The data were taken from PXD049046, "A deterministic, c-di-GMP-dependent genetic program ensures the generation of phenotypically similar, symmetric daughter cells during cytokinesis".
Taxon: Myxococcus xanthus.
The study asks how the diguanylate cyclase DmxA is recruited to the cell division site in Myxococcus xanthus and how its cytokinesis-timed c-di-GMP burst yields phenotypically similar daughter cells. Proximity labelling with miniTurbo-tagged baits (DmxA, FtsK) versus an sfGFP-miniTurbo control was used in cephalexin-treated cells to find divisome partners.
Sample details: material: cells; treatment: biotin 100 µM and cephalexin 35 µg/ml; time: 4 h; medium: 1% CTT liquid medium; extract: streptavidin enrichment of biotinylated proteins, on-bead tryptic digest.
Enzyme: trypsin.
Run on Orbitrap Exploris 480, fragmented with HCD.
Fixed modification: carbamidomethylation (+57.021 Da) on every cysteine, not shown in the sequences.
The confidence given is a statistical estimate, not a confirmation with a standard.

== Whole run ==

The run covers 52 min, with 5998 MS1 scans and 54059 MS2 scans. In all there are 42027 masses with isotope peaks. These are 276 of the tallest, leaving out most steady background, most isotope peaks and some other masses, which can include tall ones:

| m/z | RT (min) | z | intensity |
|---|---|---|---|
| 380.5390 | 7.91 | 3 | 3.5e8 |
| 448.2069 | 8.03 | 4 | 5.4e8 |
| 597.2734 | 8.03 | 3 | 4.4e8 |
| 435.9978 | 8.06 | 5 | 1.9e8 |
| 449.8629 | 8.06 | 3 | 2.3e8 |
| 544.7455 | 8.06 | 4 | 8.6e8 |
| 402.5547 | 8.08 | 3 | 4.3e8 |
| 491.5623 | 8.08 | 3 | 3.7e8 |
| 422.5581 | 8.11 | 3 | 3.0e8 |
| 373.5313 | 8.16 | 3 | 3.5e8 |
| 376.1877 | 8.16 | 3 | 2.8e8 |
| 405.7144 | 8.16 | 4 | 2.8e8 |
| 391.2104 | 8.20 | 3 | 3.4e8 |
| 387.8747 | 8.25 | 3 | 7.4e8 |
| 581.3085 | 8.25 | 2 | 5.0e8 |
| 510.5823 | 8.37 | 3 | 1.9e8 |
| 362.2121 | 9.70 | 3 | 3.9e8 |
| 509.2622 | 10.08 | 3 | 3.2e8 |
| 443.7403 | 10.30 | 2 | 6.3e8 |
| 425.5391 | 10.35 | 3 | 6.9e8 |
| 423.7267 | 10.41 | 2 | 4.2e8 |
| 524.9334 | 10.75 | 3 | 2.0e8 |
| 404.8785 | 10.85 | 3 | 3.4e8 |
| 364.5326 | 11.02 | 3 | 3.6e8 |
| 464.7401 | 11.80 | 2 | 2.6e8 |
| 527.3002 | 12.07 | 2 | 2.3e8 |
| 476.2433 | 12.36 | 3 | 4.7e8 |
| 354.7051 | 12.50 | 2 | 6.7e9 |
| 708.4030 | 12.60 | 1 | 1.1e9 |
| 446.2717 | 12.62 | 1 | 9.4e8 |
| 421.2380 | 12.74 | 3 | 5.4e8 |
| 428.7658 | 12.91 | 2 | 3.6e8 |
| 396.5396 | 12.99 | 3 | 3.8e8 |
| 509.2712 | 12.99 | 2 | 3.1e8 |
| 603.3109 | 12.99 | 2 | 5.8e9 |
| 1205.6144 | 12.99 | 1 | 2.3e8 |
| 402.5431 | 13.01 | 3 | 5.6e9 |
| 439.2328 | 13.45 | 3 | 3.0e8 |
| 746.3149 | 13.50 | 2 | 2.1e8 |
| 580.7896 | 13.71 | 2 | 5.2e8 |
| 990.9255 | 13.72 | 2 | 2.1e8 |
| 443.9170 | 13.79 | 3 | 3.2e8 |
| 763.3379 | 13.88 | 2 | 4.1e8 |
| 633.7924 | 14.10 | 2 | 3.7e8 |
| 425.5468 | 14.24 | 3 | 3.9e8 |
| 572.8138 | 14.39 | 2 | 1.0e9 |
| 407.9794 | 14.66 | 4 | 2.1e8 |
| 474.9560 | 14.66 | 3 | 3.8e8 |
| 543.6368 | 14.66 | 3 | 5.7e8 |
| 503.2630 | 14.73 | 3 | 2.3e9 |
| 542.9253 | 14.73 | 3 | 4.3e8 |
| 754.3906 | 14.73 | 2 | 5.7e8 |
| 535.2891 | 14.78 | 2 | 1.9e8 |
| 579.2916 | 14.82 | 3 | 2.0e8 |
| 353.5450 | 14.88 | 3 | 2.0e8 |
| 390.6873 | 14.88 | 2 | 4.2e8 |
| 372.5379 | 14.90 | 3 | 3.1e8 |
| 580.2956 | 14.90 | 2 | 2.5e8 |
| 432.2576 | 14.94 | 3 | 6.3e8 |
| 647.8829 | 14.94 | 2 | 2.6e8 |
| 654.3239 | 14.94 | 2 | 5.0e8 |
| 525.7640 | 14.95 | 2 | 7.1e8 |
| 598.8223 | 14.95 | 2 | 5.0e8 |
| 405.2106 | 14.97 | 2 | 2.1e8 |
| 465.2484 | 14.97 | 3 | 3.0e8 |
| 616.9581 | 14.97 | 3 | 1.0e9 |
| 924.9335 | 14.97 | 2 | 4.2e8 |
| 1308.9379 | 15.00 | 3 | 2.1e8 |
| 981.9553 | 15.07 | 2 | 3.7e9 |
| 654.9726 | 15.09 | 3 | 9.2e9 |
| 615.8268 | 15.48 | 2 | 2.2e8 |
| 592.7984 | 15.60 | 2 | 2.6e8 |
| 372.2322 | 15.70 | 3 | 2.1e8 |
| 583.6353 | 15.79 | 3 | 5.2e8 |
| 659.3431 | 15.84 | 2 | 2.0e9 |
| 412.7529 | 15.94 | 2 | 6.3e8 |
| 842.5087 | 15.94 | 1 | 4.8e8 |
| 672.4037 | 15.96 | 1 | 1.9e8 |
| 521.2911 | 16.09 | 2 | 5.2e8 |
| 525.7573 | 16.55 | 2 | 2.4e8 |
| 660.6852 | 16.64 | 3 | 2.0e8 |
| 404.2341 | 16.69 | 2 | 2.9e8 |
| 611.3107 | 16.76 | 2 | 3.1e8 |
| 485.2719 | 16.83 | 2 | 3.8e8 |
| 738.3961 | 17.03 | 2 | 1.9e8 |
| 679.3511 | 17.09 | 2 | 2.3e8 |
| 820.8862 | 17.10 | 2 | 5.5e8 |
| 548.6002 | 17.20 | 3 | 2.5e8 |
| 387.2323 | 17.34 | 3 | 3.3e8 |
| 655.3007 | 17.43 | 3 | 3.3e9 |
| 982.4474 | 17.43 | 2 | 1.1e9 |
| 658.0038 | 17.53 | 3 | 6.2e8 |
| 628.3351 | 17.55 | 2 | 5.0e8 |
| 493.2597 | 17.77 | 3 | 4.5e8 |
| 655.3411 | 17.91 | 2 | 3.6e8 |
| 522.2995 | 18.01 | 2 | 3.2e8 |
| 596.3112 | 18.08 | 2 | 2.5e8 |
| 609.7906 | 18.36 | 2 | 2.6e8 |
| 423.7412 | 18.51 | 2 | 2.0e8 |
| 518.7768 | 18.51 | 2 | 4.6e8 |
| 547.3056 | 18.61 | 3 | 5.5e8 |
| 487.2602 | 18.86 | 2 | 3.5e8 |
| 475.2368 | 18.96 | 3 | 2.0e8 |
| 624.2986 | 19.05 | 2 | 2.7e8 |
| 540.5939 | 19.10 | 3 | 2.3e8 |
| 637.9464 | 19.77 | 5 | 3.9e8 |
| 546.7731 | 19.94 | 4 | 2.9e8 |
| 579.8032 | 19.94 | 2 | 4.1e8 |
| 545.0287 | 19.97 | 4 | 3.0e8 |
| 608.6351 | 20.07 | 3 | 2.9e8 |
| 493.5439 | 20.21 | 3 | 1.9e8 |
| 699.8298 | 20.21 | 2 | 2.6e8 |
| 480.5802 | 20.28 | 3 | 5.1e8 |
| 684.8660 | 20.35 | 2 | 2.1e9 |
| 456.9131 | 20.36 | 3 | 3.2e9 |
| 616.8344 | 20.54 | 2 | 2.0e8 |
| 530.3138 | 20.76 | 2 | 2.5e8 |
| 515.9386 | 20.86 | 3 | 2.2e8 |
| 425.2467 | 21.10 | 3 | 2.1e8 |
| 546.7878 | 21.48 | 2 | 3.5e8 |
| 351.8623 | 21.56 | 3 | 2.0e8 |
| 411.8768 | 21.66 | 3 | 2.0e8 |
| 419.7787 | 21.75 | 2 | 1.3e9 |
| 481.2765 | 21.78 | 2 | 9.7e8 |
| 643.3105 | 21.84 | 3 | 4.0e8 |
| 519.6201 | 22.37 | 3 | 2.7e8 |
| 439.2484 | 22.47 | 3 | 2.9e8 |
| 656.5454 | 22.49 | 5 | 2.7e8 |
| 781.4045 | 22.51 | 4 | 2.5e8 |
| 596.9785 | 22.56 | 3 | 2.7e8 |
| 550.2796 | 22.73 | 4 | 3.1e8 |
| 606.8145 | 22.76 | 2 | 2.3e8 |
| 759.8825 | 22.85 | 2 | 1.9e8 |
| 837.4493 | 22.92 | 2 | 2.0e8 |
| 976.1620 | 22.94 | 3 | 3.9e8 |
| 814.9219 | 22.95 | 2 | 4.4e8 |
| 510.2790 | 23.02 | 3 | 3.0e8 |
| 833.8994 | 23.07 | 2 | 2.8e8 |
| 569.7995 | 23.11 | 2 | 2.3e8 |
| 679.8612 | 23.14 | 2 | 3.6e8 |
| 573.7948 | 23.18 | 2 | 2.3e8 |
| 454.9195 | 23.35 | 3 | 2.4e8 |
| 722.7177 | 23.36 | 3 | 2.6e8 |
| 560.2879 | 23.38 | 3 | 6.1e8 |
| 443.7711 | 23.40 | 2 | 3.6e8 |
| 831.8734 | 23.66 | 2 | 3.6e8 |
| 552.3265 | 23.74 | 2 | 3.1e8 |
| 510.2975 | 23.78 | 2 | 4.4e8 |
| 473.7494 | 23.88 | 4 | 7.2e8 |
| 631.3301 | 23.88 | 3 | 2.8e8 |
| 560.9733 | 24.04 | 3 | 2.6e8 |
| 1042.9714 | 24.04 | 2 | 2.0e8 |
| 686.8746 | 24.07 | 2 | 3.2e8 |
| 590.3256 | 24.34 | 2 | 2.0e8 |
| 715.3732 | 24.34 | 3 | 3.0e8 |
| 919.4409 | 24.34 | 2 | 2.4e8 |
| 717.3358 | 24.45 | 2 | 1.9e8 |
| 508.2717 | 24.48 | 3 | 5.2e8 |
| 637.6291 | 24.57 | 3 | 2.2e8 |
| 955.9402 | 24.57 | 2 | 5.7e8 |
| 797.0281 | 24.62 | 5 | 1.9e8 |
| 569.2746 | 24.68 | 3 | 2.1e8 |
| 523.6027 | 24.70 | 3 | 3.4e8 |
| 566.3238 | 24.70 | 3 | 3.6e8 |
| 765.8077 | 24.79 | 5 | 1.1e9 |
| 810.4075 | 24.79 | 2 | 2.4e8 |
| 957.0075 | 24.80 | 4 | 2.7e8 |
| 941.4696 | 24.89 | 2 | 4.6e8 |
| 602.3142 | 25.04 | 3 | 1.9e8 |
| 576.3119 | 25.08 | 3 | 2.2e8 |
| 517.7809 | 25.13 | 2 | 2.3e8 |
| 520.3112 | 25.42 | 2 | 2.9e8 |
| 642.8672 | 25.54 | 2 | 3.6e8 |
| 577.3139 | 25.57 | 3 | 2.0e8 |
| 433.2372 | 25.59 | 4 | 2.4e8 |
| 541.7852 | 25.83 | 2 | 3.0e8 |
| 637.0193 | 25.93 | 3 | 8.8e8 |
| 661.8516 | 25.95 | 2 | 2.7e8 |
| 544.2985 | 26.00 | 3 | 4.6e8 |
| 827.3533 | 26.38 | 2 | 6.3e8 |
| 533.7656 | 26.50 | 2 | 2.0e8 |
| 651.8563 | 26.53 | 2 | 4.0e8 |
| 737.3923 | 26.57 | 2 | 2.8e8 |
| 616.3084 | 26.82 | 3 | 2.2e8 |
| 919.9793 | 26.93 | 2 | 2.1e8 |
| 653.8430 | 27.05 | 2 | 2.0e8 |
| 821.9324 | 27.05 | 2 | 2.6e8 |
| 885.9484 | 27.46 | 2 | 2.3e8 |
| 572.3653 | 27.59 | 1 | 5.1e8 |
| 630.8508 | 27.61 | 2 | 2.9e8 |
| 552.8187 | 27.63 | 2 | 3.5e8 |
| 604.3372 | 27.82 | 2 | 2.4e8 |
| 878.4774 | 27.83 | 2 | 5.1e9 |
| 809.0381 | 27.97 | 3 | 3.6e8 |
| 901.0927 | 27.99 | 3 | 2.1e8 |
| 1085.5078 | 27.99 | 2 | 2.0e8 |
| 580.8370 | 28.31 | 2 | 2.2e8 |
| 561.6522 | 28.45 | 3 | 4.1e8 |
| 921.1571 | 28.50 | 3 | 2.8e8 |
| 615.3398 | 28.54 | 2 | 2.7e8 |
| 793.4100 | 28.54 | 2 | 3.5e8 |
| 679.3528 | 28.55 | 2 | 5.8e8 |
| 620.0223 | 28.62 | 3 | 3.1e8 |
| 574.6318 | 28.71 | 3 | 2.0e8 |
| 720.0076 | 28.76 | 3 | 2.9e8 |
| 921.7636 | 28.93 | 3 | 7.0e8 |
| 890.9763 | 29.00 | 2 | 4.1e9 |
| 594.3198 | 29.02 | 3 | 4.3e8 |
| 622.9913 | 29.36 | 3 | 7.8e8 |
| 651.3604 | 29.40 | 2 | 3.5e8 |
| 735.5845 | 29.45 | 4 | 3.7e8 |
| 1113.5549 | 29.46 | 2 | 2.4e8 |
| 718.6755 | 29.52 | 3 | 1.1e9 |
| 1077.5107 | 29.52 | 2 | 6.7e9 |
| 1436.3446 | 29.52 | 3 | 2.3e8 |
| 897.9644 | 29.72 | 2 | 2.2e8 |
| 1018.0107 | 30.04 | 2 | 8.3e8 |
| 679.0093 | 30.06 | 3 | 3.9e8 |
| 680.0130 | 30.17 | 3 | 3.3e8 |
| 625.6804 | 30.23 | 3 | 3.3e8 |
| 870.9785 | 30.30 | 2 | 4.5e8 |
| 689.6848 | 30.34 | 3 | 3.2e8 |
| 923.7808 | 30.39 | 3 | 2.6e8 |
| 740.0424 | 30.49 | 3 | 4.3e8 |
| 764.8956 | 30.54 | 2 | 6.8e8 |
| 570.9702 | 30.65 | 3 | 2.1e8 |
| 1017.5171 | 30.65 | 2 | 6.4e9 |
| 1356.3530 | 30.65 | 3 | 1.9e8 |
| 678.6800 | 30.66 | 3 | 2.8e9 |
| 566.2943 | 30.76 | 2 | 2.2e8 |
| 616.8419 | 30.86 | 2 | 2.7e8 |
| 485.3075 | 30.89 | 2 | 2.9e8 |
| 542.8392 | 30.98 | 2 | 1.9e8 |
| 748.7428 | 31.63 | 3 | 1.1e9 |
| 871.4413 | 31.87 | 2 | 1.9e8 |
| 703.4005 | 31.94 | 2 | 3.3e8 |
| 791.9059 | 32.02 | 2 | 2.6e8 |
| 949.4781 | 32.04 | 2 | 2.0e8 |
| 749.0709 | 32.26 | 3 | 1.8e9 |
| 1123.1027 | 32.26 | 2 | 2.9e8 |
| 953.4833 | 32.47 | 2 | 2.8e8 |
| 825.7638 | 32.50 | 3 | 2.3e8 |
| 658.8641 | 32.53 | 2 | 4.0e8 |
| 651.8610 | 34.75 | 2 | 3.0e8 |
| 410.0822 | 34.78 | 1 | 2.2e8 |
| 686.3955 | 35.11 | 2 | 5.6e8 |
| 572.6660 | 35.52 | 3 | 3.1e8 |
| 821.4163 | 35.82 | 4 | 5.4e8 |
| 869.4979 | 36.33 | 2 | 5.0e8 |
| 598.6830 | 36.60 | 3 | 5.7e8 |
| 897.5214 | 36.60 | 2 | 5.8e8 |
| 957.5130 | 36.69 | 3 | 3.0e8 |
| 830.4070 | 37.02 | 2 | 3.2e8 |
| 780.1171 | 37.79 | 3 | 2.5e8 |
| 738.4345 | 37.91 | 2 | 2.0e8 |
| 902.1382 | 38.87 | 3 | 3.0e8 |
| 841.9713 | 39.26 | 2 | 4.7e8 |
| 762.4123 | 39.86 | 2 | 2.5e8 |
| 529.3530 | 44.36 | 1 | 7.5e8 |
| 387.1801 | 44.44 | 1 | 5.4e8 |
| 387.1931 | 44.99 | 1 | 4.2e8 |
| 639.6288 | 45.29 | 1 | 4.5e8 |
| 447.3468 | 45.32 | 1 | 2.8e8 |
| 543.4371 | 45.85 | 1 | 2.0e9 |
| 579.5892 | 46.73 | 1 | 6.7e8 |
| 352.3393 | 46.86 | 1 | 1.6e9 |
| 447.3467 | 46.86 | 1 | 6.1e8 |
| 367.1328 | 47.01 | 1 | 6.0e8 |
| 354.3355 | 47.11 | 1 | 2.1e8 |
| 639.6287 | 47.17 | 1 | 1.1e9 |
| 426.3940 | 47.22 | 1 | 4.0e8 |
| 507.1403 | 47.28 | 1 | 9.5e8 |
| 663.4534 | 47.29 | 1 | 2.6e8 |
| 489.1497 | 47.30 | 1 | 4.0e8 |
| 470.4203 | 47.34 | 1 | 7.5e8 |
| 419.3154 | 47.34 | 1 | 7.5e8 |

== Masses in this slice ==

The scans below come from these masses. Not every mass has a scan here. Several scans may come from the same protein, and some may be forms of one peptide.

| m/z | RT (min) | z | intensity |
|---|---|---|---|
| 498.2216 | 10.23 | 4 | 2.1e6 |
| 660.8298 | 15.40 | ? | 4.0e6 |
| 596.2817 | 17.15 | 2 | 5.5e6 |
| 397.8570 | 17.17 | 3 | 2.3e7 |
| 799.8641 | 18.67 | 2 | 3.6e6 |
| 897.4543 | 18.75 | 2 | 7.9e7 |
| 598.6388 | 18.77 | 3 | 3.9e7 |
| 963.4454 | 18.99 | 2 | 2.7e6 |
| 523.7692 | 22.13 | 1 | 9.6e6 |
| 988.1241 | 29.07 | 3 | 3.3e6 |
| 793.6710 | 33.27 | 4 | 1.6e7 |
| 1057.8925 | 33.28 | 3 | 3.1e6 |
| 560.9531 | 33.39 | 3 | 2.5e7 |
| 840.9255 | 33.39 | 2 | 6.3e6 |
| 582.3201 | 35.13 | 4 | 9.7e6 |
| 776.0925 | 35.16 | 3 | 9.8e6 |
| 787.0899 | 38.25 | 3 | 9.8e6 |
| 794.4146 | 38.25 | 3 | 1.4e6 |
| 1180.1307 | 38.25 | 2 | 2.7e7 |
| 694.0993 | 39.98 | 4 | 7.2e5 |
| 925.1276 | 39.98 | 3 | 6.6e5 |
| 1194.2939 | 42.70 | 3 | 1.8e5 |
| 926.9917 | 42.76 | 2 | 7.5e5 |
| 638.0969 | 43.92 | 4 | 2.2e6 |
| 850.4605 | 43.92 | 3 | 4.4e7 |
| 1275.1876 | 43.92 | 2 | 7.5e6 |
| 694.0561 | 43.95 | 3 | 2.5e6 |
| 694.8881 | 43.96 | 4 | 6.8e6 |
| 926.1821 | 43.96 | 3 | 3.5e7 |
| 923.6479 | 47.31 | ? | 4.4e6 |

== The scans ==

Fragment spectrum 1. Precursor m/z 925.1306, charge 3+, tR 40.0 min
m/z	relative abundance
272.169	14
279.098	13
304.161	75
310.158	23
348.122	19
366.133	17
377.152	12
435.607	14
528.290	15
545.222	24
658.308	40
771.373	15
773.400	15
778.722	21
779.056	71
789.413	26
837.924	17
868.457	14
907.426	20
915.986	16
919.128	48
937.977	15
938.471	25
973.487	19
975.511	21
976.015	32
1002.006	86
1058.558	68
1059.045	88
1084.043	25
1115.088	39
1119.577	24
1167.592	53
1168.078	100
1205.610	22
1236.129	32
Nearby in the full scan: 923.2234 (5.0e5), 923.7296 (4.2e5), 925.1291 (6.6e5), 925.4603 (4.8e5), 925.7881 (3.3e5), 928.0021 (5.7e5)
Peptide: EFMHLLGASLALAGATACSTRPVDER (good, 90%)
Identified fragments:
y2 304.161
b4 545.222
b5 658.308
b6 771.373
y23(3+) 789.413
y16(2+) 837.924
precursor-H2O(3+) 919.128
y18(2+) 937.977
y18(2+)+i 938.471
y19(2+) 973.487
b20(2+) 1002.006
y21(2+) 1058.558
y22(2+) 1115.088
b22-H2O(2+) 1119.577

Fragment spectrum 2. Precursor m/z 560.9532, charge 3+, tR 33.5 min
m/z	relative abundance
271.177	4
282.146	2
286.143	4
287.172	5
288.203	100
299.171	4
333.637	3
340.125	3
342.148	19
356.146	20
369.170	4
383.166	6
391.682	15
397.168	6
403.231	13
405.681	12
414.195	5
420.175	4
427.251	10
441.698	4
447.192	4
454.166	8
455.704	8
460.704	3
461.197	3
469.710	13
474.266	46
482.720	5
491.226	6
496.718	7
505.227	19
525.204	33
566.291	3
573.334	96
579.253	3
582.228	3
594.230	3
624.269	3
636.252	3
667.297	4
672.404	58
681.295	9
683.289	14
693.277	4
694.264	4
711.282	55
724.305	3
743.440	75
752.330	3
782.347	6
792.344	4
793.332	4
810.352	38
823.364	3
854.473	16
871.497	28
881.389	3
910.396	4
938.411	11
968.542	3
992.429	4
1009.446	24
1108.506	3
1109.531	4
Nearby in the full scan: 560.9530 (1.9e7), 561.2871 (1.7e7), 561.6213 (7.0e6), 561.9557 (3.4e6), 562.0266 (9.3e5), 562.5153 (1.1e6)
Peptide: SDHNAWVQAVVADLR (firm, 99%)
Identified fragments:
y2-NH3 271.177
y5(2+) 287.172
y2 288.203
int(VQA) 299.171
b3 340.125
b6(2+) 356.146
b7-NH3(2+) 397.168
y3 403.231
b7(2+) 405.681
y8-H2O(2+) 427.251
b4 454.166
b8-H2O(2+) 460.704
b8-NH3(2+) 461.197
b8(2+) 469.710
y4 474.266
b9-NH3(2+) 496.718
b9(2+) 505.227
b5 525.204
y5 573.334
y6 672.404
a6 683.289
b6-H2O 693.277
b6 711.282
y7 743.440
b7-H2O 792.344
b7-NH3 793.332
b7 810.352
y8-NH3 854.473
y8 871.497
b8 938.411
b9-NH3 992.429
b9 1009.446
b10 1108.506

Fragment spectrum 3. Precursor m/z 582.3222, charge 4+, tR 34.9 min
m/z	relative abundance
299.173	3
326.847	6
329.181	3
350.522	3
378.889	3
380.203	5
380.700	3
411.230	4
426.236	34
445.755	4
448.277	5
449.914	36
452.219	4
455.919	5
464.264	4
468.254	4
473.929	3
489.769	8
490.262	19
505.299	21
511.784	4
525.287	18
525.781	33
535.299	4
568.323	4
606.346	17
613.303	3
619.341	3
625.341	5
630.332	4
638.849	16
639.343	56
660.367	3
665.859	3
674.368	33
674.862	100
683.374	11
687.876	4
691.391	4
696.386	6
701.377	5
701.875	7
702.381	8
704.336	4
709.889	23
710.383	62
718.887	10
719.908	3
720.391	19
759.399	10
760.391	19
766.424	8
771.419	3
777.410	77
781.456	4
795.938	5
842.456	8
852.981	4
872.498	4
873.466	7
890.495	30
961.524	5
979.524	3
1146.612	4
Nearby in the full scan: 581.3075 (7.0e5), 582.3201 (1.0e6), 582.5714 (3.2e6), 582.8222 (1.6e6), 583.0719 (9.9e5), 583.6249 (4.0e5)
Peptide: QPAAVHALAHAINAALGNTGTTVK (good, 90%)
Identified fragments:
int(AIN) 299.173
b7-H2O(2+) 329.181
y8-H2O(2+) 380.203
y8-NH3(2+) 380.700
y9(2+) 445.755
y4 448.277
b14(3+) 455.919
b10-H2O(2+) 489.769
b10-NH3(2+) 490.262
y5 505.299
b11-H2O(2+) 525.287
b11-NH3(2+) 525.781
y6 606.346
b13-H2O(2+) 638.849
b13-NH3(2+) 639.343
b14-H2O(2+) 674.368
b14-NH3(2+) 674.862
b14(2+) 683.374
y7-H2O 702.381
b15-H2O(2+) 709.889
b15-NH3(2+) 710.383
b15(2+) 718.887
y7 720.391
y8-H2O 759.399
y8-NH3 760.391
b16-H2O(2+) 766.424
b8-NH3 771.419
y8 777.410
b9-NH3 842.456
y18-H2O(2+) 852.981
y9-NH3 873.466
y9 890.495
y10 961.524
y12 1146.612

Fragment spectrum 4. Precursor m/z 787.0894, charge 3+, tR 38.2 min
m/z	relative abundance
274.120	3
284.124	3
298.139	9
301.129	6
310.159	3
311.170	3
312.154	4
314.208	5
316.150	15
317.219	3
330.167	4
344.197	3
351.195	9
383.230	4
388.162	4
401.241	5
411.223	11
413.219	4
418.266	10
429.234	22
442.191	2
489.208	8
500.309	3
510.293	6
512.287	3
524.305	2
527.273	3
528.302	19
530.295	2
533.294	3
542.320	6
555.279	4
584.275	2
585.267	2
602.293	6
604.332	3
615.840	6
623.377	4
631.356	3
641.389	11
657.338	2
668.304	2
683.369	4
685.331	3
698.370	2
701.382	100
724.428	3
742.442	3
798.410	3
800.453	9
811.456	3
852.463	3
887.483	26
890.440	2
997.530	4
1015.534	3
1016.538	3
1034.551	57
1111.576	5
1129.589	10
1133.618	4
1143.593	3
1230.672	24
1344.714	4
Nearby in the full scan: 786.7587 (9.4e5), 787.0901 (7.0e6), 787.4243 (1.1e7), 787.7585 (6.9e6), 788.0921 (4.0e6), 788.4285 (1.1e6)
Peptide: VDTLVITSWNPVFSVPADTGLK (firm, 99%)
Identified fragments:
int(SW) 274.120
int(PAD) 284.124
b3-H2O 298.139
int(WN) 301.129
int(NPV) 311.170
int(DTL-H2O) 312.154
int(TLV) 314.208
b3 316.150
y3 317.219
int(DTL) 330.167
int(PVF) 344.197
y7(2+) 351.195
int(SWN) 388.162
y4-NH3 401.241
b4-H2O 411.223
y4 418.266
b4 429.234
int(PADTG) 442.191
int(TSWN) 489.208
a5 500.309
b5-H2O 510.293
b5 528.302
int(PVFSV) 530.295
y5 533.294
int(PADTGL) 555.279
y6 604.332
y12(2+) 615.840
b6-H2O 623.377
b6 641.389
y7-H2O 683.369
y7 701.382
b7-H2O 724.428
b7 742.442
y8 800.453
b8-H2O 811.456
y9 887.483
b9-H2O 997.530
y10-H2O 1016.538
y10 1034.551
b10-H2O 1111.576
b10 1129.589
y11 1133.618
y12 1230.672
y13 1344.714

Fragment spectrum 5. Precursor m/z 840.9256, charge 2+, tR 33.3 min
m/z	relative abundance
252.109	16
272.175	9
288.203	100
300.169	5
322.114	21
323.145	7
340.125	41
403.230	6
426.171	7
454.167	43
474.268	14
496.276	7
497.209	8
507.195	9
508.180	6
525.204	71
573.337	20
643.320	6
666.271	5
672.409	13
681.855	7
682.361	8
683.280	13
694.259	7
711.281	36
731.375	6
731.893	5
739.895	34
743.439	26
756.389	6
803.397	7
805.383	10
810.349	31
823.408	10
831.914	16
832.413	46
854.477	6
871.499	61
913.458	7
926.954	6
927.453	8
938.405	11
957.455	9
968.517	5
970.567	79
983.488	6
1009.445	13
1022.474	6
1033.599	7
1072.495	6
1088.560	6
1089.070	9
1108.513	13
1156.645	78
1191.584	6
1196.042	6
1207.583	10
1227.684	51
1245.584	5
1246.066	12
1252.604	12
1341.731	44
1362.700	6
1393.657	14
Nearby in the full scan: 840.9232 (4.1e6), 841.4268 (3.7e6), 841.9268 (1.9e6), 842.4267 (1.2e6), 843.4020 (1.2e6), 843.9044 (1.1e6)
Same neutral mass as scan 2, at another charge and at about the same time. The peaks in common include that scan's b10, y2, y3, y4, y5, y6, y7 and y8.
Peptide: SDHNAWVQAVVADLR (firm, 99%)
Identified fragments:
int(HN) 252.109
y2 288.203
b3-H2O 322.114
int(HNA) 323.145
b3 340.125
y3 403.230
a4 426.171
b4 454.167
y4 474.268
a5 497.209
b5-H2O 507.195
b5-NH3 508.180
b5 525.204
y5 573.337
y6 672.409
b6-NH3 694.259
b6 711.281
y13-NH3(2+) 731.375
y13(2+) 739.895
y7 743.439
b7 810.349
precursor-H2O(2+) 831.914
precursor-NH3(2+) 832.413
y8-NH3 854.477
y8 871.499
b8 938.405
y9 970.567
b9 1009.445
b10 1108.513
y10 1156.645
b11 1207.583
y11 1227.684
y12 1341.731
b13 1393.657

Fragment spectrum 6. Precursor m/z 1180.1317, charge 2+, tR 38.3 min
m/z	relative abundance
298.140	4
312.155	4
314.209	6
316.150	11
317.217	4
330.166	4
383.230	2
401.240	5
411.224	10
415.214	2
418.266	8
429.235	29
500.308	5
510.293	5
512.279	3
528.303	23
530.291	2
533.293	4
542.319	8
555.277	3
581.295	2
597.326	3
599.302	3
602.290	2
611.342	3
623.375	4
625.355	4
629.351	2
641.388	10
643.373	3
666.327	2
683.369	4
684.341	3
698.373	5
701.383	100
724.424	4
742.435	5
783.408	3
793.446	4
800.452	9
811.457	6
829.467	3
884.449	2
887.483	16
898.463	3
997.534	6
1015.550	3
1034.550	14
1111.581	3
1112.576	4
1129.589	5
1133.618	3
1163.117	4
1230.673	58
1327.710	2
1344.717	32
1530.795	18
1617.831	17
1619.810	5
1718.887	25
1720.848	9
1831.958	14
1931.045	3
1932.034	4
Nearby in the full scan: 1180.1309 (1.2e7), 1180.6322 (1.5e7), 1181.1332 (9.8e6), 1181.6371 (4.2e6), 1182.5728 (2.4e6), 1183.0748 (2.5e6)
Same neutral mass as scan 4, at another charge and at about the same time. The peaks in common include scan 4's y5, y7, y8, y9, y10, y11, y12 and y13.
Peptide: VDTLVITSWNPVFSVPADTGLK (firm, 99%)
Identified fragments:
b3-H2O 298.140
int(DTL-H2O) 312.155
int(TLV) 314.209
b3 316.150
y3 317.217
int(DTL) 330.166
y4-NH3 401.240
b4-H2O 411.224
y4 418.266
b4 429.235
a5 500.308
b5-H2O 510.293
b5 528.303
y5 533.293
int(PADTGL) 555.277
b6-H2O 623.375
b6 641.388
y7-H2O 683.369
y7 701.383
b7-H2O 724.424
b7 742.435
y8 800.452
b8-H2O 811.457
b8 829.467
y9 887.483
b9-H2O 997.534
b9 1015.550
y10 1034.550
b10-H2O 1111.581
b10-H2O+i 1112.576
b10 1129.589
y11 1133.618
y12 1230.673
y13 1344.717
y14 1530.795
y15 1617.831
y16 1718.887
y17 1831.958
y18 1931.045
y18+i 1932.034

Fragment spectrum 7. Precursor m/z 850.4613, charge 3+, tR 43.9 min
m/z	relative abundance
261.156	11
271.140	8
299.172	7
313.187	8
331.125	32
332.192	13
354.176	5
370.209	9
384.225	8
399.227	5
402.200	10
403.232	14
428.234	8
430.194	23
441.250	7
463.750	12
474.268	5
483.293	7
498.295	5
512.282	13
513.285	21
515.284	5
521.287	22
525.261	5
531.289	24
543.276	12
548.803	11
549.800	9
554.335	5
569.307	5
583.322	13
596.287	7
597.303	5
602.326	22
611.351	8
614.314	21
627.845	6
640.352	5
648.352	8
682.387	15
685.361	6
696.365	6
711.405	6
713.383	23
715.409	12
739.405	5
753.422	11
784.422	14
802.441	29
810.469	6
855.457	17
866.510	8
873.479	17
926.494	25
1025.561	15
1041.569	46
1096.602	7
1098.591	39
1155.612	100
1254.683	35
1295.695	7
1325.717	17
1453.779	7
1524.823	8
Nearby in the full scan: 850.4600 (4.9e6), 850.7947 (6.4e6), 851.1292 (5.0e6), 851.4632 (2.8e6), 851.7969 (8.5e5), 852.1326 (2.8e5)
Peptide: SQDVLAVAAAVAQAVGGPAASLAGAAANK (firm, 99%)
Identified fragments:
y2 261.156
int(AQA) 271.140
int(VAQ) 299.172
int(AVAA) 313.187
b3 331.125
y3 332.192
int(AVAQ) 370.209
int(DVLA) 399.227
a4 402.200
y4 403.232
y10-H2O(2+) 428.234
b4 430.194
y5 474.268
y12-H2O(2+) 512.282
a5 515.284
y12(2+) 521.287
y6 531.289
b5 543.276
y13(2+) 549.800
y14-H2O(2+) 569.307
y7 602.326
b6 614.314
y15(2+) 627.845
b7 713.383
y8 715.409
b8 784.422
y9 802.441
b9 855.457
y10 873.479
b10 926.494
b11 1025.561
y12 1041.569
b12 1096.602
y13 1098.591
y14 1155.612
y15 1254.683
b14 1295.695
y16 1325.717
y17 1453.779
y18 1524.823

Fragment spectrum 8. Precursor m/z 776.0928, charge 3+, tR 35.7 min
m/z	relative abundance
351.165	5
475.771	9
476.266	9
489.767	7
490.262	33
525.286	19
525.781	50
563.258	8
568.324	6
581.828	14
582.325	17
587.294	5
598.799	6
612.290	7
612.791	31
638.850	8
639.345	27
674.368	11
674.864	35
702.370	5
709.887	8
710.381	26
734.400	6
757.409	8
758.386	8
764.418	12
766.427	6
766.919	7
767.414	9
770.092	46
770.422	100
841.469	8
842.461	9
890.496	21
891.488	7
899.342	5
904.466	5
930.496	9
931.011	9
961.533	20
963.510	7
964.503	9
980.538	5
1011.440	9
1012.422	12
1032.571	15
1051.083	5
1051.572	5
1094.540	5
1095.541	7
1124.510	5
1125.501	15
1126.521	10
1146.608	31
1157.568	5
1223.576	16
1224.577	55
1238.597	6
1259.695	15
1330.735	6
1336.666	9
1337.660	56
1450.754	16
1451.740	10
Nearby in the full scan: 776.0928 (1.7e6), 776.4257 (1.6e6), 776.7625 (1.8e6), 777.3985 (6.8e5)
The same neutral mass as scan 3, at another charge. The peaks in common include that scan's y9, y10 and y12.
Peptide: QPAAVHALAHAINAALGNTGTTVK (good, 90%)
Identified fragments:
b4-NH3 351.165
int(PAAVH) 476.266
b10-H2O(2+) 489.767
b10-NH3(2+) 490.262
b11-H2O(2+) 525.286
b11-NH3(2+) 525.781
b12-H2O(2+) 581.828
b12-NH3(2+) 582.325
b6-NH3 587.294
b13-H2O(2+) 638.850
b13-NH3(2+) 639.345
b14-H2O(2+) 674.368
b14-NH3(2+) 674.864
b15-H2O(2+) 709.887
b15-NH3(2+) 710.381
y15(2+) 734.400
b16-H2O(2+) 766.427
b16-NH3(2+) 766.919
b16-NH3(2+)+i 767.414
precursor-H2O(3+) 770.092
precursor-NH3(3+) 770.422
b9-H2O 841.469
b9-NH3 842.461
y9 890.496
y10 961.533
y11 1032.571
y22(2+) 1051.083
y12 1146.608
y13 1259.695
y14 1330.735

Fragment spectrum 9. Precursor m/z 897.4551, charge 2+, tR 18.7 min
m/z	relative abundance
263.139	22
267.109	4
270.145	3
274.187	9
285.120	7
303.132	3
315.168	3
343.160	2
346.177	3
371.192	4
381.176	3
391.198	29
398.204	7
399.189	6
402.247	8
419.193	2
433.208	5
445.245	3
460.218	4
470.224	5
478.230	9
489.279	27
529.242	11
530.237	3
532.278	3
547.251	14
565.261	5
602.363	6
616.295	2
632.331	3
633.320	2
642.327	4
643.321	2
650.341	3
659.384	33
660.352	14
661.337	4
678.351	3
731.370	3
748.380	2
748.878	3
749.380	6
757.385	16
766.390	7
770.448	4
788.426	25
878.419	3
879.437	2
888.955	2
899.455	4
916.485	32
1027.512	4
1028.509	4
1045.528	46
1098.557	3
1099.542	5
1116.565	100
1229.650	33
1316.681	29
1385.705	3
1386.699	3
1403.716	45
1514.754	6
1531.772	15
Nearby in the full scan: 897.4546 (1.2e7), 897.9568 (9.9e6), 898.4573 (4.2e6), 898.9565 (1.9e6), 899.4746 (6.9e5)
Peptide: YVQSSIAEQEGLSQVR (firm, 99%)
Identified fragments:
b2 263.139
y2 274.187
int(QSS-H2O) 285.120
int(QSS) 303.132
int(VQS) 315.168
b3 391.198
y3 402.247
b4-H2O 460.218
b4 478.230
y4 489.279
b5-H2O 547.251
b5 565.261
y5 602.363
y6 659.384
b6 678.351
b7-H2O 731.370
b7 749.380
y14-H2O(2+) 757.385
y14(2+) 766.390
y7 788.426
b8 878.419
y8-NH3 899.455
y8 916.485
y9-H2O 1027.512
y9-NH3 1028.509
y9 1045.528
y10-H2O 1098.557
y10-NH3 1099.542
y10 1116.565
y11 1229.650
y12 1316.681
y13-H2O 1385.705
y13-NH3 1386.699
y13 1403.716
y14-NH3 1514.754
y14 1531.772

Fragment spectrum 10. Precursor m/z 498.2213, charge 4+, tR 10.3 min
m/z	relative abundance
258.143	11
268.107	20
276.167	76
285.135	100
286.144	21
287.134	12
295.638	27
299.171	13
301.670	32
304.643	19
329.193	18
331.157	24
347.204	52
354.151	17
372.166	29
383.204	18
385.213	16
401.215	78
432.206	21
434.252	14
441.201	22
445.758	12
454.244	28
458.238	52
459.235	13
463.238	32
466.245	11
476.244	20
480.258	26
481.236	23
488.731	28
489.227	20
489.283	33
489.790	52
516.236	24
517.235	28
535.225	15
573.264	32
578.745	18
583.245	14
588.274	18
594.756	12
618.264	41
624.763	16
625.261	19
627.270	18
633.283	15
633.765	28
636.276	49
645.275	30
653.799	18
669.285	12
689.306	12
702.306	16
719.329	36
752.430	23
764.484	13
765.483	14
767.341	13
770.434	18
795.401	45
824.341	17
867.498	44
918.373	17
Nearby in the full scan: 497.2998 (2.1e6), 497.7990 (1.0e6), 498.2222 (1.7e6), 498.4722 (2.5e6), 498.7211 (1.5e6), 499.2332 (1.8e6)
Peptide: FHSYTAQTHDT(-h2o)QDEATR (tentative, 50%) or FHSYTAQTHDTQD(-h2o)EATR (speculative, 20%) or FHSYTAQT(-h2o)HDTQDEATR (speculative, 10%) or another sequence or form (speculative, 20%)
Too few site-determining ions to place the modification firmly.
Identified fragments (top candidate):
y2 276.167
b2 285.135
y5-H2O(2+) 287.134
y3-H2O 329.193
y3 347.204
b3-H2O 354.151
b3 372.166
y4-H2O 458.238
y4 476.244
b4 535.225
y5-H2O 573.264
b10(2+) 594.756
b5-H2O 618.264
b11-H2O(2+) 627.270
y11-H2O(2+) 633.283
y11-NH3(2+) 633.765
b5 636.276
y12-NH3(2+) 669.285
b6-H2O 689.306
y6-NH3 702.306
y6 719.329

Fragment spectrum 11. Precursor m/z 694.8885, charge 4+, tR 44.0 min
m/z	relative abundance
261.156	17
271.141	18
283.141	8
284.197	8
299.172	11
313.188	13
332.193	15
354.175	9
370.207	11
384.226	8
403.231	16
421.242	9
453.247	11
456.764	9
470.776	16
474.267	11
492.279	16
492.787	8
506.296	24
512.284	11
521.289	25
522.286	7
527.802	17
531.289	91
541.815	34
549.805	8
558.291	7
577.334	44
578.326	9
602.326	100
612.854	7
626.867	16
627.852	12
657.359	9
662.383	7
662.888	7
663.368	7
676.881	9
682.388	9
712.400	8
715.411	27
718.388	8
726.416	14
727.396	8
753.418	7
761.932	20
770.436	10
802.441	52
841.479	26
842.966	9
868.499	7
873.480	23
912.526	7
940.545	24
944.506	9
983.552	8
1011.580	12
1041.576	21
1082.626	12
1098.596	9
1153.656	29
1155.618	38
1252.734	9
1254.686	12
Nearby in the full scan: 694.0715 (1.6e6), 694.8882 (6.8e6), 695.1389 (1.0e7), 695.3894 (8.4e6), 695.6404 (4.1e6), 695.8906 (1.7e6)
Relative to scan 7, the neutral mass is about 227.16 Da heavier. Recurring here: that scan's y10, y12, y12(2+), y13, y13(2+), y14, y15 and y15(2+). Shifted by that mass: that scan's b3 to 558.291 (b5 here), b4 to 657.359 (b6 here), b5 to 770.436 (b7 here), b6 to 841.479 (b8 here), b7 to 940.545 (b9 here).
Peptide: VKSQDVLAVAAAVAQAVGGPAASLAGAAANK (firm, 99%)
Identified fragments:
y2 261.156
int(AQA) 271.141
int(GGPA) 283.141
int(VLA) 284.197
int(VAQ) 299.172
int(AVAA) 313.188
y3 332.193
int(AVAQ) 370.207
y4 403.231
b8(2+) 421.242
b9(2+) 470.776
y5 474.267
b10(2+) 506.296
y12-H2O(2+) 512.284
y12(2+) 521.289
y6 531.289
b11(2+) 541.815
y13(2+) 549.805
b5 558.291
b12(2+) 577.334
y7 602.326
b13(2+) 626.867
y15(2+) 627.852
b6 657.359
b14(2+) 662.383
b14(2+)+i 662.888
y16(2+) 663.368
y8 715.411
y17-H2O(2+) 718.388
b15(2+) 726.416
y17(2+) 727.396
b7-NH3 753.418
b16(2+) 761.932
b7 770.436
y9 802.441
b8 841.479
b19(2+) 868.499
y10 873.480
b9 940.545
y11 944.506
b10 1011.580
y12 1041.576
b11 1082.626
y13 1098.596
b12 1153.656
y14 1155.618
b13 1252.734
y15 1254.686

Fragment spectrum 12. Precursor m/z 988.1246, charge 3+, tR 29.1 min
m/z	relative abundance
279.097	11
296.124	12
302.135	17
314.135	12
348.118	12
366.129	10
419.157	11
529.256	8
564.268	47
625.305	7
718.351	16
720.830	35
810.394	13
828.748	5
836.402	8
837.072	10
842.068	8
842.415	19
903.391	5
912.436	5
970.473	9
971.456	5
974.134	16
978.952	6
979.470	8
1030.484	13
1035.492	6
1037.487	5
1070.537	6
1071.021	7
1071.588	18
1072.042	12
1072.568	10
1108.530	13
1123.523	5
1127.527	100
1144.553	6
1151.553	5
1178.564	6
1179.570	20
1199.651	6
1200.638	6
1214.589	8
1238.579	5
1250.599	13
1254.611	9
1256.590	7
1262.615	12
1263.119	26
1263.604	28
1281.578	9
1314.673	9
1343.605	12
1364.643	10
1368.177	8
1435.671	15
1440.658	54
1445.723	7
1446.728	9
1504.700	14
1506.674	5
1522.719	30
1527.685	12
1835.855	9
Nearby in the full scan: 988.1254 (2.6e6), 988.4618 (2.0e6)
Peptide: SDVVGEALEHAAANASPSEPGYGQTYWR (firm, 99%)
Identified fragments:
int(PSE-H2O) 296.124
b3 302.135
int(PSE) 314.135
y9(2+) 564.268
y4 625.305
b15(2+) 718.351
y12(2+) 720.830
y6 810.394
y8 1030.484
b10 1037.487
b11 1108.530
y9 1127.527
b12 1179.570
y10-H2O 1238.579
b13 1250.599
y10 1256.590
y24(2+) 1281.578
y11 1343.605
b14 1364.643
b15 1435.671
y12 1440.658
b16-H2O 1504.700
b16 1522.719
y13 1527.685
b19 1835.855

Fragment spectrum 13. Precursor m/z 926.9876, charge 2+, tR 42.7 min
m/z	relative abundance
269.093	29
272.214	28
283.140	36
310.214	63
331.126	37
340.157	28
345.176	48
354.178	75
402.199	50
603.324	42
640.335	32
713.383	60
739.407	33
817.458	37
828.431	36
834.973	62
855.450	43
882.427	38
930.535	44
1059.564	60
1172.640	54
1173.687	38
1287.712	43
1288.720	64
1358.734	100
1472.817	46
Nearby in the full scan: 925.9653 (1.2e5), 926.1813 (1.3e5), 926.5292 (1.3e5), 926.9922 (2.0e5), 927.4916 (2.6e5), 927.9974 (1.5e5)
Compared with scan 7, this peptide measures about 696.40 Da lighter. Recurring here: that scan's b3, b7 and b9. Shifted by that mass: scan 7's y12 to 345.176 (y4 here), y13 to 402.199 (y5 here), y18 to 828.431 (y10 here).
Peptide: SQDVLAVAAAVAQAVGGPAAS (fair, 75%) or another sequence or form (speculative, 25%)
Identified fragments:
int(GGPA) 283.140
b3 331.126
y4 345.176
y5 402.199
b7 713.383
y10 828.431
b9 855.450

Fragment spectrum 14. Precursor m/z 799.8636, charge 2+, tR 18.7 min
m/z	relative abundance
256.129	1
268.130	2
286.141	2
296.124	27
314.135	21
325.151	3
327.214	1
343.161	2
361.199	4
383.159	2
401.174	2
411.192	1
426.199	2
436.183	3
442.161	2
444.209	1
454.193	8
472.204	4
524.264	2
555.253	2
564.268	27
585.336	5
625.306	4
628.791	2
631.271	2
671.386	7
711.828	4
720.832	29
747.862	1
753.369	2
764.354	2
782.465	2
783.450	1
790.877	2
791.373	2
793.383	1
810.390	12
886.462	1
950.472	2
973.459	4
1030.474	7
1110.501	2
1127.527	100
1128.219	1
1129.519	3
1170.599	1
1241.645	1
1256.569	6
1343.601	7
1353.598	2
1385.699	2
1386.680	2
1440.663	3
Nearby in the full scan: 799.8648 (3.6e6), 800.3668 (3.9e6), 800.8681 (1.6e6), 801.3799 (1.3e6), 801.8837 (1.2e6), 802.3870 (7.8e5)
Compared with scan 12, this peptide measures about 1363.64 Da lighter. The peaks in common include scan 12's y6, y8, y9, y9(2+), y10, y11, y12 and y12(2+). Moved by the same mass: that scan's b19 to 472.204 (b5 here).
Peptide: ASPSEPGYGQTYWR (firm, 99%)
Identified fragments:
b3 256.129
int(PSE-H2O) 296.124
int(PSE) 314.135
b4-H2O 325.151
b4 343.161
y2 361.199
a5 444.209
b5-H2O 454.193
b5 472.204
y3 524.264
y9(2+) 564.268
y4 625.306
y10(2+) 628.791
int(PSEPGY) 631.271
y12-H2O(2+) 711.828
y12(2+) 720.832
y5 753.369
y13(2+) 764.354
y6 810.390
y7 973.459
y8 1030.474
y9-NH3 1110.501
y9 1127.527
y10 1256.569
y11 1343.601
y12 1440.663

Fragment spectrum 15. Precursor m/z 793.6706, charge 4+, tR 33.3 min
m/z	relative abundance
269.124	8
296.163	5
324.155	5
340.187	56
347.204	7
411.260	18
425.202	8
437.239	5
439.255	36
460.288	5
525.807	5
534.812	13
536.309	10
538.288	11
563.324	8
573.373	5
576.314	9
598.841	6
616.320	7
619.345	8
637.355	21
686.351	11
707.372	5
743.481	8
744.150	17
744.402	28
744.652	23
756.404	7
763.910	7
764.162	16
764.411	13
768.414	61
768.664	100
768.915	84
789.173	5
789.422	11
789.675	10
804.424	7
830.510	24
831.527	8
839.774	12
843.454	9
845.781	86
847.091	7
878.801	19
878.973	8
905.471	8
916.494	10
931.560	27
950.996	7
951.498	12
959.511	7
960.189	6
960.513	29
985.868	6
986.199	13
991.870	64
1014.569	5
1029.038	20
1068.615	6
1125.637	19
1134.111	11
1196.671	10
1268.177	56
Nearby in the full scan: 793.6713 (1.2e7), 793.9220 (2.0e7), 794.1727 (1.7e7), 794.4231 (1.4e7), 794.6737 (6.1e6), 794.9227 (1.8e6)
Peptide: TPPELVPGNPLHYASGMTLAGHTSGLLITAR (firm, 99%)
Identified fragments:
int(PGN) 269.124
b3 296.163
int(PPE) 324.155
int(PEL) 340.187
y3 347.204
b4 425.202
int(PPEL) 437.239
int(PELV) 439.255
y4 460.288
y10-H2O(2+) 525.807
y10(2+) 534.812
int(PPELV) 536.309
b5 538.288
y11(2+) 563.324
y5 573.373
y12(2+) 598.841
int(PGNPLH) 616.320
b6-H2O 619.345
b6 637.355
y20(3+) 686.351
y7 743.481
y29(4+) 744.150
y29(4+)+i 744.402
y29(4+)+2i 744.652
y22(3+) 756.404
y30(4+) 768.414
y30(4+)+i 768.664
y30(4+)+2i 768.915
precursor-H2O(4+) 789.173
precursor-NH3(4+) 789.422
precursor-NH3(4+)+i 789.675
y8 830.510
y17(2+) 843.454
y25(3+) 845.781
y26(3+) 878.801
y18(2+) 878.973
b9 905.471
y27(3+) 916.494
y9 931.560
y19-H2O(2+) 951.498
y28(3+) 959.511
y19(2+) 960.513
y29(3+) 991.870
y20(2+) 1029.038
y10 1068.615
y11 1125.637
y22(2+) 1134.111
y12 1196.671
y25(2+) 1268.177

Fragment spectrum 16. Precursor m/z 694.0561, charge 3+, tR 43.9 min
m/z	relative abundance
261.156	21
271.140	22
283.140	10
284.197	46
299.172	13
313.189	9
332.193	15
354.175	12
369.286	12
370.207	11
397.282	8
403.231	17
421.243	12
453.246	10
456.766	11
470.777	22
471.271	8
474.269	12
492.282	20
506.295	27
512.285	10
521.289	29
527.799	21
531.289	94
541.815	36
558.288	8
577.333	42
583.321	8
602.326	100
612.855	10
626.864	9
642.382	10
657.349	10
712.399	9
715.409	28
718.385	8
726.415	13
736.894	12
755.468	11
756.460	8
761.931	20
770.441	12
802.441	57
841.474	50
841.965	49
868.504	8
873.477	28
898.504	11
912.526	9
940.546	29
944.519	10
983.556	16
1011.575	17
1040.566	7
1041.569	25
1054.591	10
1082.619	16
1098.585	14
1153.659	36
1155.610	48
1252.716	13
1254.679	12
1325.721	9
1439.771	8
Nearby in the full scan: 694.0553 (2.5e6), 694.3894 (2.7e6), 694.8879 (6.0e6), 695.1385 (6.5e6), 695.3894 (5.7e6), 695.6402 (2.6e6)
Compared with scan 11, this peptide measures about 696.38 Da lighter. Shared peaks include scan 11's b11, b11(2+), b12, b12(2+), b13, b13(2+), b15(2+) and b16(2+).
Peptide: VKSQDVLAVAAAVAQAVGGPAAS (good, 90%)
Identified fragments:
int(AQA) 271.140
int(GGPA) 283.140
int(VLA) 284.197
int(VAQ) 299.172
int(AVAA) 313.189
int(AVAQ) 370.207
b8(2+) 421.243
b9(2+) 470.777
b10(2+) 506.295
b11(2+) 541.815
b5 558.288
b12(2+) 577.333
b13(2+) 626.864
b15(2+) 726.415
b16(2+) 761.931
b7 770.441
b8 841.474
b9 940.546
b10 1011.575
precursor(2+) 1040.566
b11 1082.619
b12 1153.659
b13 1252.716

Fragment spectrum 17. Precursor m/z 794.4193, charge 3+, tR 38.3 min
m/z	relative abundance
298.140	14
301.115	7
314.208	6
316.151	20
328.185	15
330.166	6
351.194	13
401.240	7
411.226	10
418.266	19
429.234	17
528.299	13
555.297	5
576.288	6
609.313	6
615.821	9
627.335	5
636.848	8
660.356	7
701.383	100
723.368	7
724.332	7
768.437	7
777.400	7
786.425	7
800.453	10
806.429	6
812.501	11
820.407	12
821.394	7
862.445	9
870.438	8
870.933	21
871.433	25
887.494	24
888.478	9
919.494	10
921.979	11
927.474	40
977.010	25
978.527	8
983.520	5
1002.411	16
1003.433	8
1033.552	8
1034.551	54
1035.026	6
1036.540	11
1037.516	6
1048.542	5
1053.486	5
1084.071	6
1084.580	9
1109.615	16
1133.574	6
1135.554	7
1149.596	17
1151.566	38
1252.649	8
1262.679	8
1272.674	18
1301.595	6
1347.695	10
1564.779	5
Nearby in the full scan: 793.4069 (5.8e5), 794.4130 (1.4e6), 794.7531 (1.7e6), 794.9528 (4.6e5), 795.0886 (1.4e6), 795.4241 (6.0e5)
Peptide: no peptide assigned

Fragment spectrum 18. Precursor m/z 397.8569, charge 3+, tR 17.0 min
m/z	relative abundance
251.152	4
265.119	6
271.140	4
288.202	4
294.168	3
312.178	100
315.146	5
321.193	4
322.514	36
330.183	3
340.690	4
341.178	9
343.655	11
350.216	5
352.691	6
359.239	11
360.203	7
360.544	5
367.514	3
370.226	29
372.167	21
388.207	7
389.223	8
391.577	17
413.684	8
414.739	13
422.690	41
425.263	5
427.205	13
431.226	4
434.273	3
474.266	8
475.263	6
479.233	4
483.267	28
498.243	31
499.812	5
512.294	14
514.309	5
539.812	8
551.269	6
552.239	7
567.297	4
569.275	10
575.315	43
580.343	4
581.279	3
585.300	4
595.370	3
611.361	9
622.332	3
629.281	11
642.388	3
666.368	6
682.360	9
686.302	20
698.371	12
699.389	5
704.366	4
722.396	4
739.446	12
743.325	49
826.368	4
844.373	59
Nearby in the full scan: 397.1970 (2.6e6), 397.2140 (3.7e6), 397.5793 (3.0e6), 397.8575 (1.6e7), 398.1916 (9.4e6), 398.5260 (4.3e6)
Peptide: FSITGGMADHR (firm, 99%)
Identified fragments:
y2-H2O 294.168
y2 312.178
y5(2+) 315.146
b3-H2O 330.183
y6(2+) 343.655
y7(2+) 372.167
y8-H2O(2+) 413.684
y8(2+) 422.690
y3 427.205
b4-H2O 431.226
y9(2+) 479.233
y4 498.243
y5 629.281
y6 686.302
y7 743.325
y8-H2O 826.368
y8 844.373

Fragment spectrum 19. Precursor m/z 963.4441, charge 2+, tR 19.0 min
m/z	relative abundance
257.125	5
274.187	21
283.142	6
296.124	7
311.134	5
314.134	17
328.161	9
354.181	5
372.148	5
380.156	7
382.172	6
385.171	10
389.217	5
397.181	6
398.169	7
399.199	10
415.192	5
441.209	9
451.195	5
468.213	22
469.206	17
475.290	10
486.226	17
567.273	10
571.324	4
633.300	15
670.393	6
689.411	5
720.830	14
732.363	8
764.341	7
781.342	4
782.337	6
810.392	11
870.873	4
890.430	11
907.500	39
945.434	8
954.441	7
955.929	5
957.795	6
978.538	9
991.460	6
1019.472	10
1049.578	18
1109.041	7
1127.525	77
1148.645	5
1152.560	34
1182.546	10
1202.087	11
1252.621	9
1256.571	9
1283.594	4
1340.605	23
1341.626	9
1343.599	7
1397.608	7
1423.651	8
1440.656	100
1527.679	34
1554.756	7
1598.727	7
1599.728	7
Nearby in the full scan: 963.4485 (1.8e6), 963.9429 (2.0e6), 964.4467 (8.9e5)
Against scan 14, this peptide measures about 327.16 Da heavier. The peaks in common include scan 14's y6, y9, y10, y11, y12, y12(2+) and y13(2+).
Peptide: AAANASPSEPGYGQTYWR (good, 90%)
Identified fragments:
int(AAN) 257.125
int(PSE-H2O) 296.124
b4-NH3 311.134
int(PSE) 314.134
b4 328.161
b5-NH3 382.172
b5 399.199
int(TYW) 451.195
b6-H2O 468.213
b6-NH3 469.206
b6 486.226
y12(2+) 720.830
y13(2+) 764.341
b9-H2O 781.342
b9-NH3 782.337
y6 810.392
precursor-H2O(2+) 954.441
y9 1127.525
y10 1256.571
y11 1343.599
y12 1440.656
y13 1527.679
y14 1598.727
y14+i 1599.728

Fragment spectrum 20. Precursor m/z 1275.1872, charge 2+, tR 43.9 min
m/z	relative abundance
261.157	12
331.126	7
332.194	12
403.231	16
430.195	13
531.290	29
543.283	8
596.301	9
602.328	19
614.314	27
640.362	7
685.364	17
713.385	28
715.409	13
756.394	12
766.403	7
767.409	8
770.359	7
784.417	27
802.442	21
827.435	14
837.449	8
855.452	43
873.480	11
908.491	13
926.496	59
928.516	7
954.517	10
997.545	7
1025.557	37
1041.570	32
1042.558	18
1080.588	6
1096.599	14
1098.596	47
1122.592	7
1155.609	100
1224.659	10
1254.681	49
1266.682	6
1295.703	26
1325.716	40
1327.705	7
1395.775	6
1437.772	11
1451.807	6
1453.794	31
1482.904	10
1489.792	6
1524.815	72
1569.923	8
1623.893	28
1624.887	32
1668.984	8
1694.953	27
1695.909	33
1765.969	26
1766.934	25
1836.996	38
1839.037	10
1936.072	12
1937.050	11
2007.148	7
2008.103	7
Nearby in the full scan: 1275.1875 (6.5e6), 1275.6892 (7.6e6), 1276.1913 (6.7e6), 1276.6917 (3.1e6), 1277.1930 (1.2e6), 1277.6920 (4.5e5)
The same neutral mass as scan 7, at another charge and at about the same time. The peaks in common include scan 7's y10, y12, y13, y14, y15, y16, y17 and y18.
Peptide: SQDVLAVAAAVAQAVGGPAASLAGAAANK (firm, 99%)
Identified fragments:
y2 261.157
b3 331.126
y3 332.194
y4 403.231
b4 430.195
y6 531.290
b5 543.283
b6-H2O 596.301
y7 602.328
b6 614.314
b7 713.385
y8 715.409
b8-H2O 766.403
b8 784.417
y9 802.442
b9-H2O 837.449
b9 855.452
y10 873.480
b10-H2O 908.491
b10 926.496
b11 1025.557
y12 1041.570
y13-H2O 1080.588
b12 1096.599
y13 1098.596
y14 1155.609
b13 1224.659
y15 1254.681
precursor-NH3(2+) 1266.682
b14 1295.703
y16 1325.716
b16 1451.807
y17 1453.794
y18 1524.815
y19 1623.893
y19+i 1624.887
y21 1765.969
y22 1836.996
y23 1936.072

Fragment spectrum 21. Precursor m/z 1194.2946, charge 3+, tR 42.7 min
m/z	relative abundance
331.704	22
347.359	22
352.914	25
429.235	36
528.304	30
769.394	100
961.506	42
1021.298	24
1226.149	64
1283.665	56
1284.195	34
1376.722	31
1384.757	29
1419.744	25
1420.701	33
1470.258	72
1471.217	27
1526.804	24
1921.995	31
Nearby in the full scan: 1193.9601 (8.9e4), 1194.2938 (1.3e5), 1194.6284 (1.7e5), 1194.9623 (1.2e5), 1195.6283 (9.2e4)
Peptide: VDTLVITSWNPVFSVPADTGLKELLDPATNPNR selected as M+1 (tentative, 60%) or another sequence or form (tentative, 40%)
Identified fragments:
b4 429.235
b5 528.304
y7 769.394
y18(2+) 961.506
y23(2+) 1226.149
b24-NH3(2+) 1283.665
y26(2+) 1419.744
y27(2+) 1470.258
y28(2+) 1526.804
y18 1921.995

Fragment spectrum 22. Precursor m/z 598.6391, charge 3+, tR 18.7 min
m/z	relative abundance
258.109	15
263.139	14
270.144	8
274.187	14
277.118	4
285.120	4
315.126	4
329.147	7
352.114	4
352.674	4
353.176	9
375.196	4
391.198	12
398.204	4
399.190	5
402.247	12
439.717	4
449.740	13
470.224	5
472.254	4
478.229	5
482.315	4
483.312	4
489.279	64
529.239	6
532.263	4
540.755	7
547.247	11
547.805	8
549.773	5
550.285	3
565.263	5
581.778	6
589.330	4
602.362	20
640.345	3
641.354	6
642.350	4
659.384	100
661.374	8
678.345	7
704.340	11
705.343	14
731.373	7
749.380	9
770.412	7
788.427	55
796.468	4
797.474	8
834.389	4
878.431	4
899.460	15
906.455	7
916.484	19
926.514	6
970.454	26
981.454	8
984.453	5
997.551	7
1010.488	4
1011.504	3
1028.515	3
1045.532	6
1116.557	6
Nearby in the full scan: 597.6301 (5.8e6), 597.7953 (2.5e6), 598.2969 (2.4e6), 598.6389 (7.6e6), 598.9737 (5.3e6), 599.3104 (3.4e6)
The same neutral mass as scan 9, at another charge and at about the same time. Shared peaks include that scan's y3, y4, y5, y6, y7, y8, y9 and y10.
Peptide: YVQSSIAEQEGLSQVR (firm, 99%)
Identified fragments:
int(EQ) 258.109
b2 263.139
y2 274.187
int(AEQ) 329.147
b3 391.198
y3 402.247
y8-H2O(2+) 449.740
y4-NH3 472.254
b4 478.229
y4 489.279
b5-H2O 547.247
b5 565.263
y5 602.362
y6 659.384
b6 678.345
b7-H2O 731.373
b7 749.380
y7-H2O 770.412
y7 788.427
b8 878.431
y8-NH3 899.460
y8 916.484
y9 1045.532
y10 1116.557

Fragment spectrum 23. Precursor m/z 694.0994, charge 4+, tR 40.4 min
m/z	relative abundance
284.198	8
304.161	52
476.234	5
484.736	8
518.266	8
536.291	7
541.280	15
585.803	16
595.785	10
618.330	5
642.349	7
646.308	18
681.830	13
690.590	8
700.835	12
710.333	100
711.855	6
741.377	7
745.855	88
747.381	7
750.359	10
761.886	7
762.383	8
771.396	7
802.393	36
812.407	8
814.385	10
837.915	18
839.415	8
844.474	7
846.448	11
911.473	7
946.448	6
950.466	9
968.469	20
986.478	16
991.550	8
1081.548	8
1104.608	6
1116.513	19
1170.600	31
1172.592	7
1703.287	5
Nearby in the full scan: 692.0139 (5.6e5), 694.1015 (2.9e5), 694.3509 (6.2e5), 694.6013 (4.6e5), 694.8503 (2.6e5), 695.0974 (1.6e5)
Peptide: EFMHLLGASLALAGATACSTRPVDER (good, 90%)
Identified fragments:
int(LLG) 284.198
y2 304.161
b9-H2O(2+) 484.736
y4 518.266
b10-H2O(2+) 541.280
b11(2+) 585.803
y10(2+) 595.785
b12(2+) 642.349
y11(2+) 646.308
y12(2+) 681.830
y13(2+) 710.333
y14(2+) 745.855
b6 771.396
y15(2+) 802.393
y16(2+) 837.915
b9-H2O 968.469
b9 986.478
b10-H2O 1081.548
b11 1170.600

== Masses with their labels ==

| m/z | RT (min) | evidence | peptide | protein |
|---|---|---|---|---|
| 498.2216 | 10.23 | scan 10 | FHSYTAQTHDT(-h2o)QDEATR (uncertain) | Molybdopterin oxidoreductase, iron-sulfur binding subunit (Q1CZF9), if the peptide is right |
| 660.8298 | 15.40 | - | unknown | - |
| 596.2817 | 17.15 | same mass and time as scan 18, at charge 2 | FSITGGMADHR | Molybdopterin oxidoreductase, iron-sulfur binding subunit (Q1CZF9) |
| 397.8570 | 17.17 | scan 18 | FSITGGMADHR | Molybdopterin oxidoreductase, iron-sulfur binding subunit (Q1CZF9) |
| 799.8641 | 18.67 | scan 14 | ASPSEPGYGQTYWR | Molybdopterin oxidoreductase, iron-sulfur binding subunit (Q1CZF9) |
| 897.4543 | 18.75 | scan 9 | YVQSSIAEQEGLSQVR | Molybdopterin oxidoreductase, iron-sulfur binding subunit (Q1CZF9) |
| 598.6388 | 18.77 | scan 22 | YVQSSIAEQEGLSQVR | Molybdopterin oxidoreductase, iron-sulfur binding subunit (Q1CZF9) |
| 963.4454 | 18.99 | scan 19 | AAANASPSEPGYGQTYWR | Molybdopterin oxidoreductase, iron-sulfur binding subunit (Q1CZF9) |
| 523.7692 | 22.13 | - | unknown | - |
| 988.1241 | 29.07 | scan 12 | SDVVGEALEHAAANASPSEPGYGQTYWR | Molybdopterin oxidoreductase, iron-sulfur binding subunit (Q1CZF9) |
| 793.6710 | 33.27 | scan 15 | TPPELVPGNPLHYASGMTLAGHTSGLLITAR | Molybdopterin oxidoreductase, iron-sulfur binding subunit (Q1CZF9) |
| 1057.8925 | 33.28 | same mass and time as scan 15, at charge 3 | TPPELVPGNPLHYASGMTLAGHTSGLLITAR | Molybdopterin oxidoreductase, iron-sulfur binding subunit (Q1CZF9) |
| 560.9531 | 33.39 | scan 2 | SDHNAWVQAVVADLR | Molybdopterin oxidoreductase, iron-sulfur binding subunit (Q1CZF9) |
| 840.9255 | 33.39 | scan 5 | SDHNAWVQAVVADLR | Molybdopterin oxidoreductase, iron-sulfur binding subunit (Q1CZF9) |
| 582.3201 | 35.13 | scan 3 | QPAAVHALAHAINAALGNTGTTVK | Molybdopterin oxidoreductase, iron-sulfur binding subunit (Q1CZF9) |
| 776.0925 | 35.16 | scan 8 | QPAAVHALAHAINAALGNTGTTVK | Molybdopterin oxidoreductase, iron-sulfur binding subunit (Q1CZF9) |
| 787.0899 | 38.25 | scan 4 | VDTLVITSWNPVFSVPADTGLK | Molybdopterin oxidoreductase, iron-sulfur binding subunit (Q1CZF9) |
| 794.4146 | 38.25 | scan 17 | unknown | - |
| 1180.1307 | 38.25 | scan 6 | VDTLVITSWNPVFSVPADTGLK | Molybdopterin oxidoreductase, iron-sulfur binding subunit (Q1CZF9) |
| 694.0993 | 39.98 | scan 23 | EFMHLLGASLALAGATACSTRPVDER | Molybdopterin oxidoreductase, iron-sulfur binding subunit (Q1CZF9) |
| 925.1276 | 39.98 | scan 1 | EFMHLLGASLALAGATACSTRPVDER | Molybdopterin oxidoreductase, iron-sulfur binding subunit (Q1CZF9) |
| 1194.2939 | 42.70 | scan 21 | VDTLVITSWNPVFSVPADTGLKELLDPATNPNR selected as M+1 (uncertain) | Molybdopterin oxidoreductase, iron-sulfur binding subunit (Q1CZF9), if the peptide is right |
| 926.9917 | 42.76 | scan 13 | SQDVLAVAAAVAQAVGGPAAS (uncertain) | Molybdopterin oxidoreductase, iron-sulfur binding subunit (Q1CZF9), if the peptide is right |
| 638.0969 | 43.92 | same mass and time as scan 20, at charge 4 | SQDVLAVAAAVAQAVGGPAASLAGAAANK | Molybdopterin oxidoreductase, iron-sulfur binding subunit (Q1CZF9) |
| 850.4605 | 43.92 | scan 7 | SQDVLAVAAAVAQAVGGPAASLAGAAANK | Molybdopterin oxidoreductase, iron-sulfur binding subunit (Q1CZF9) |
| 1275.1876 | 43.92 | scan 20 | SQDVLAVAAAVAQAVGGPAASLAGAAANK | Molybdopterin oxidoreductase, iron-sulfur binding subunit (Q1CZF9) |
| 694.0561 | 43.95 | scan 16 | VKSQDVLAVAAAVAQAVGGPAAS | Molybdopterin oxidoreductase, iron-sulfur binding subunit (Q1CZF9) |
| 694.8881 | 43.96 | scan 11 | VKSQDVLAVAAAVAQAVGGPAASLAGAAANK | Molybdopterin oxidoreductase, iron-sulfur binding subunit (Q1CZF9) |
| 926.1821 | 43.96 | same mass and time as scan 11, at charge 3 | VKSQDVLAVAAAVAQAVGGPAASLAGAAANK | Molybdopterin oxidoreductase, iron-sulfur binding subunit (Q1CZF9) |
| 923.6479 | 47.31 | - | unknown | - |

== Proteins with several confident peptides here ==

- Scans 1, 2, 3, 4, 5, 6, 7, 8, 9, 11, 12, 14, 15, 16, 18, 19, 20, 22 and 23: 13 peptides of Molybdopterin oxidoreductase, iron-sulfur binding subunit (MXAN_6079, Q1CZF9). These scans cover residues 30-57, 91-116, 123-153, 331-341, 344-374, 379-393, 408-447 and 458-479 of its 1064 residues. Scans 10, 13 and 21 may belong here too.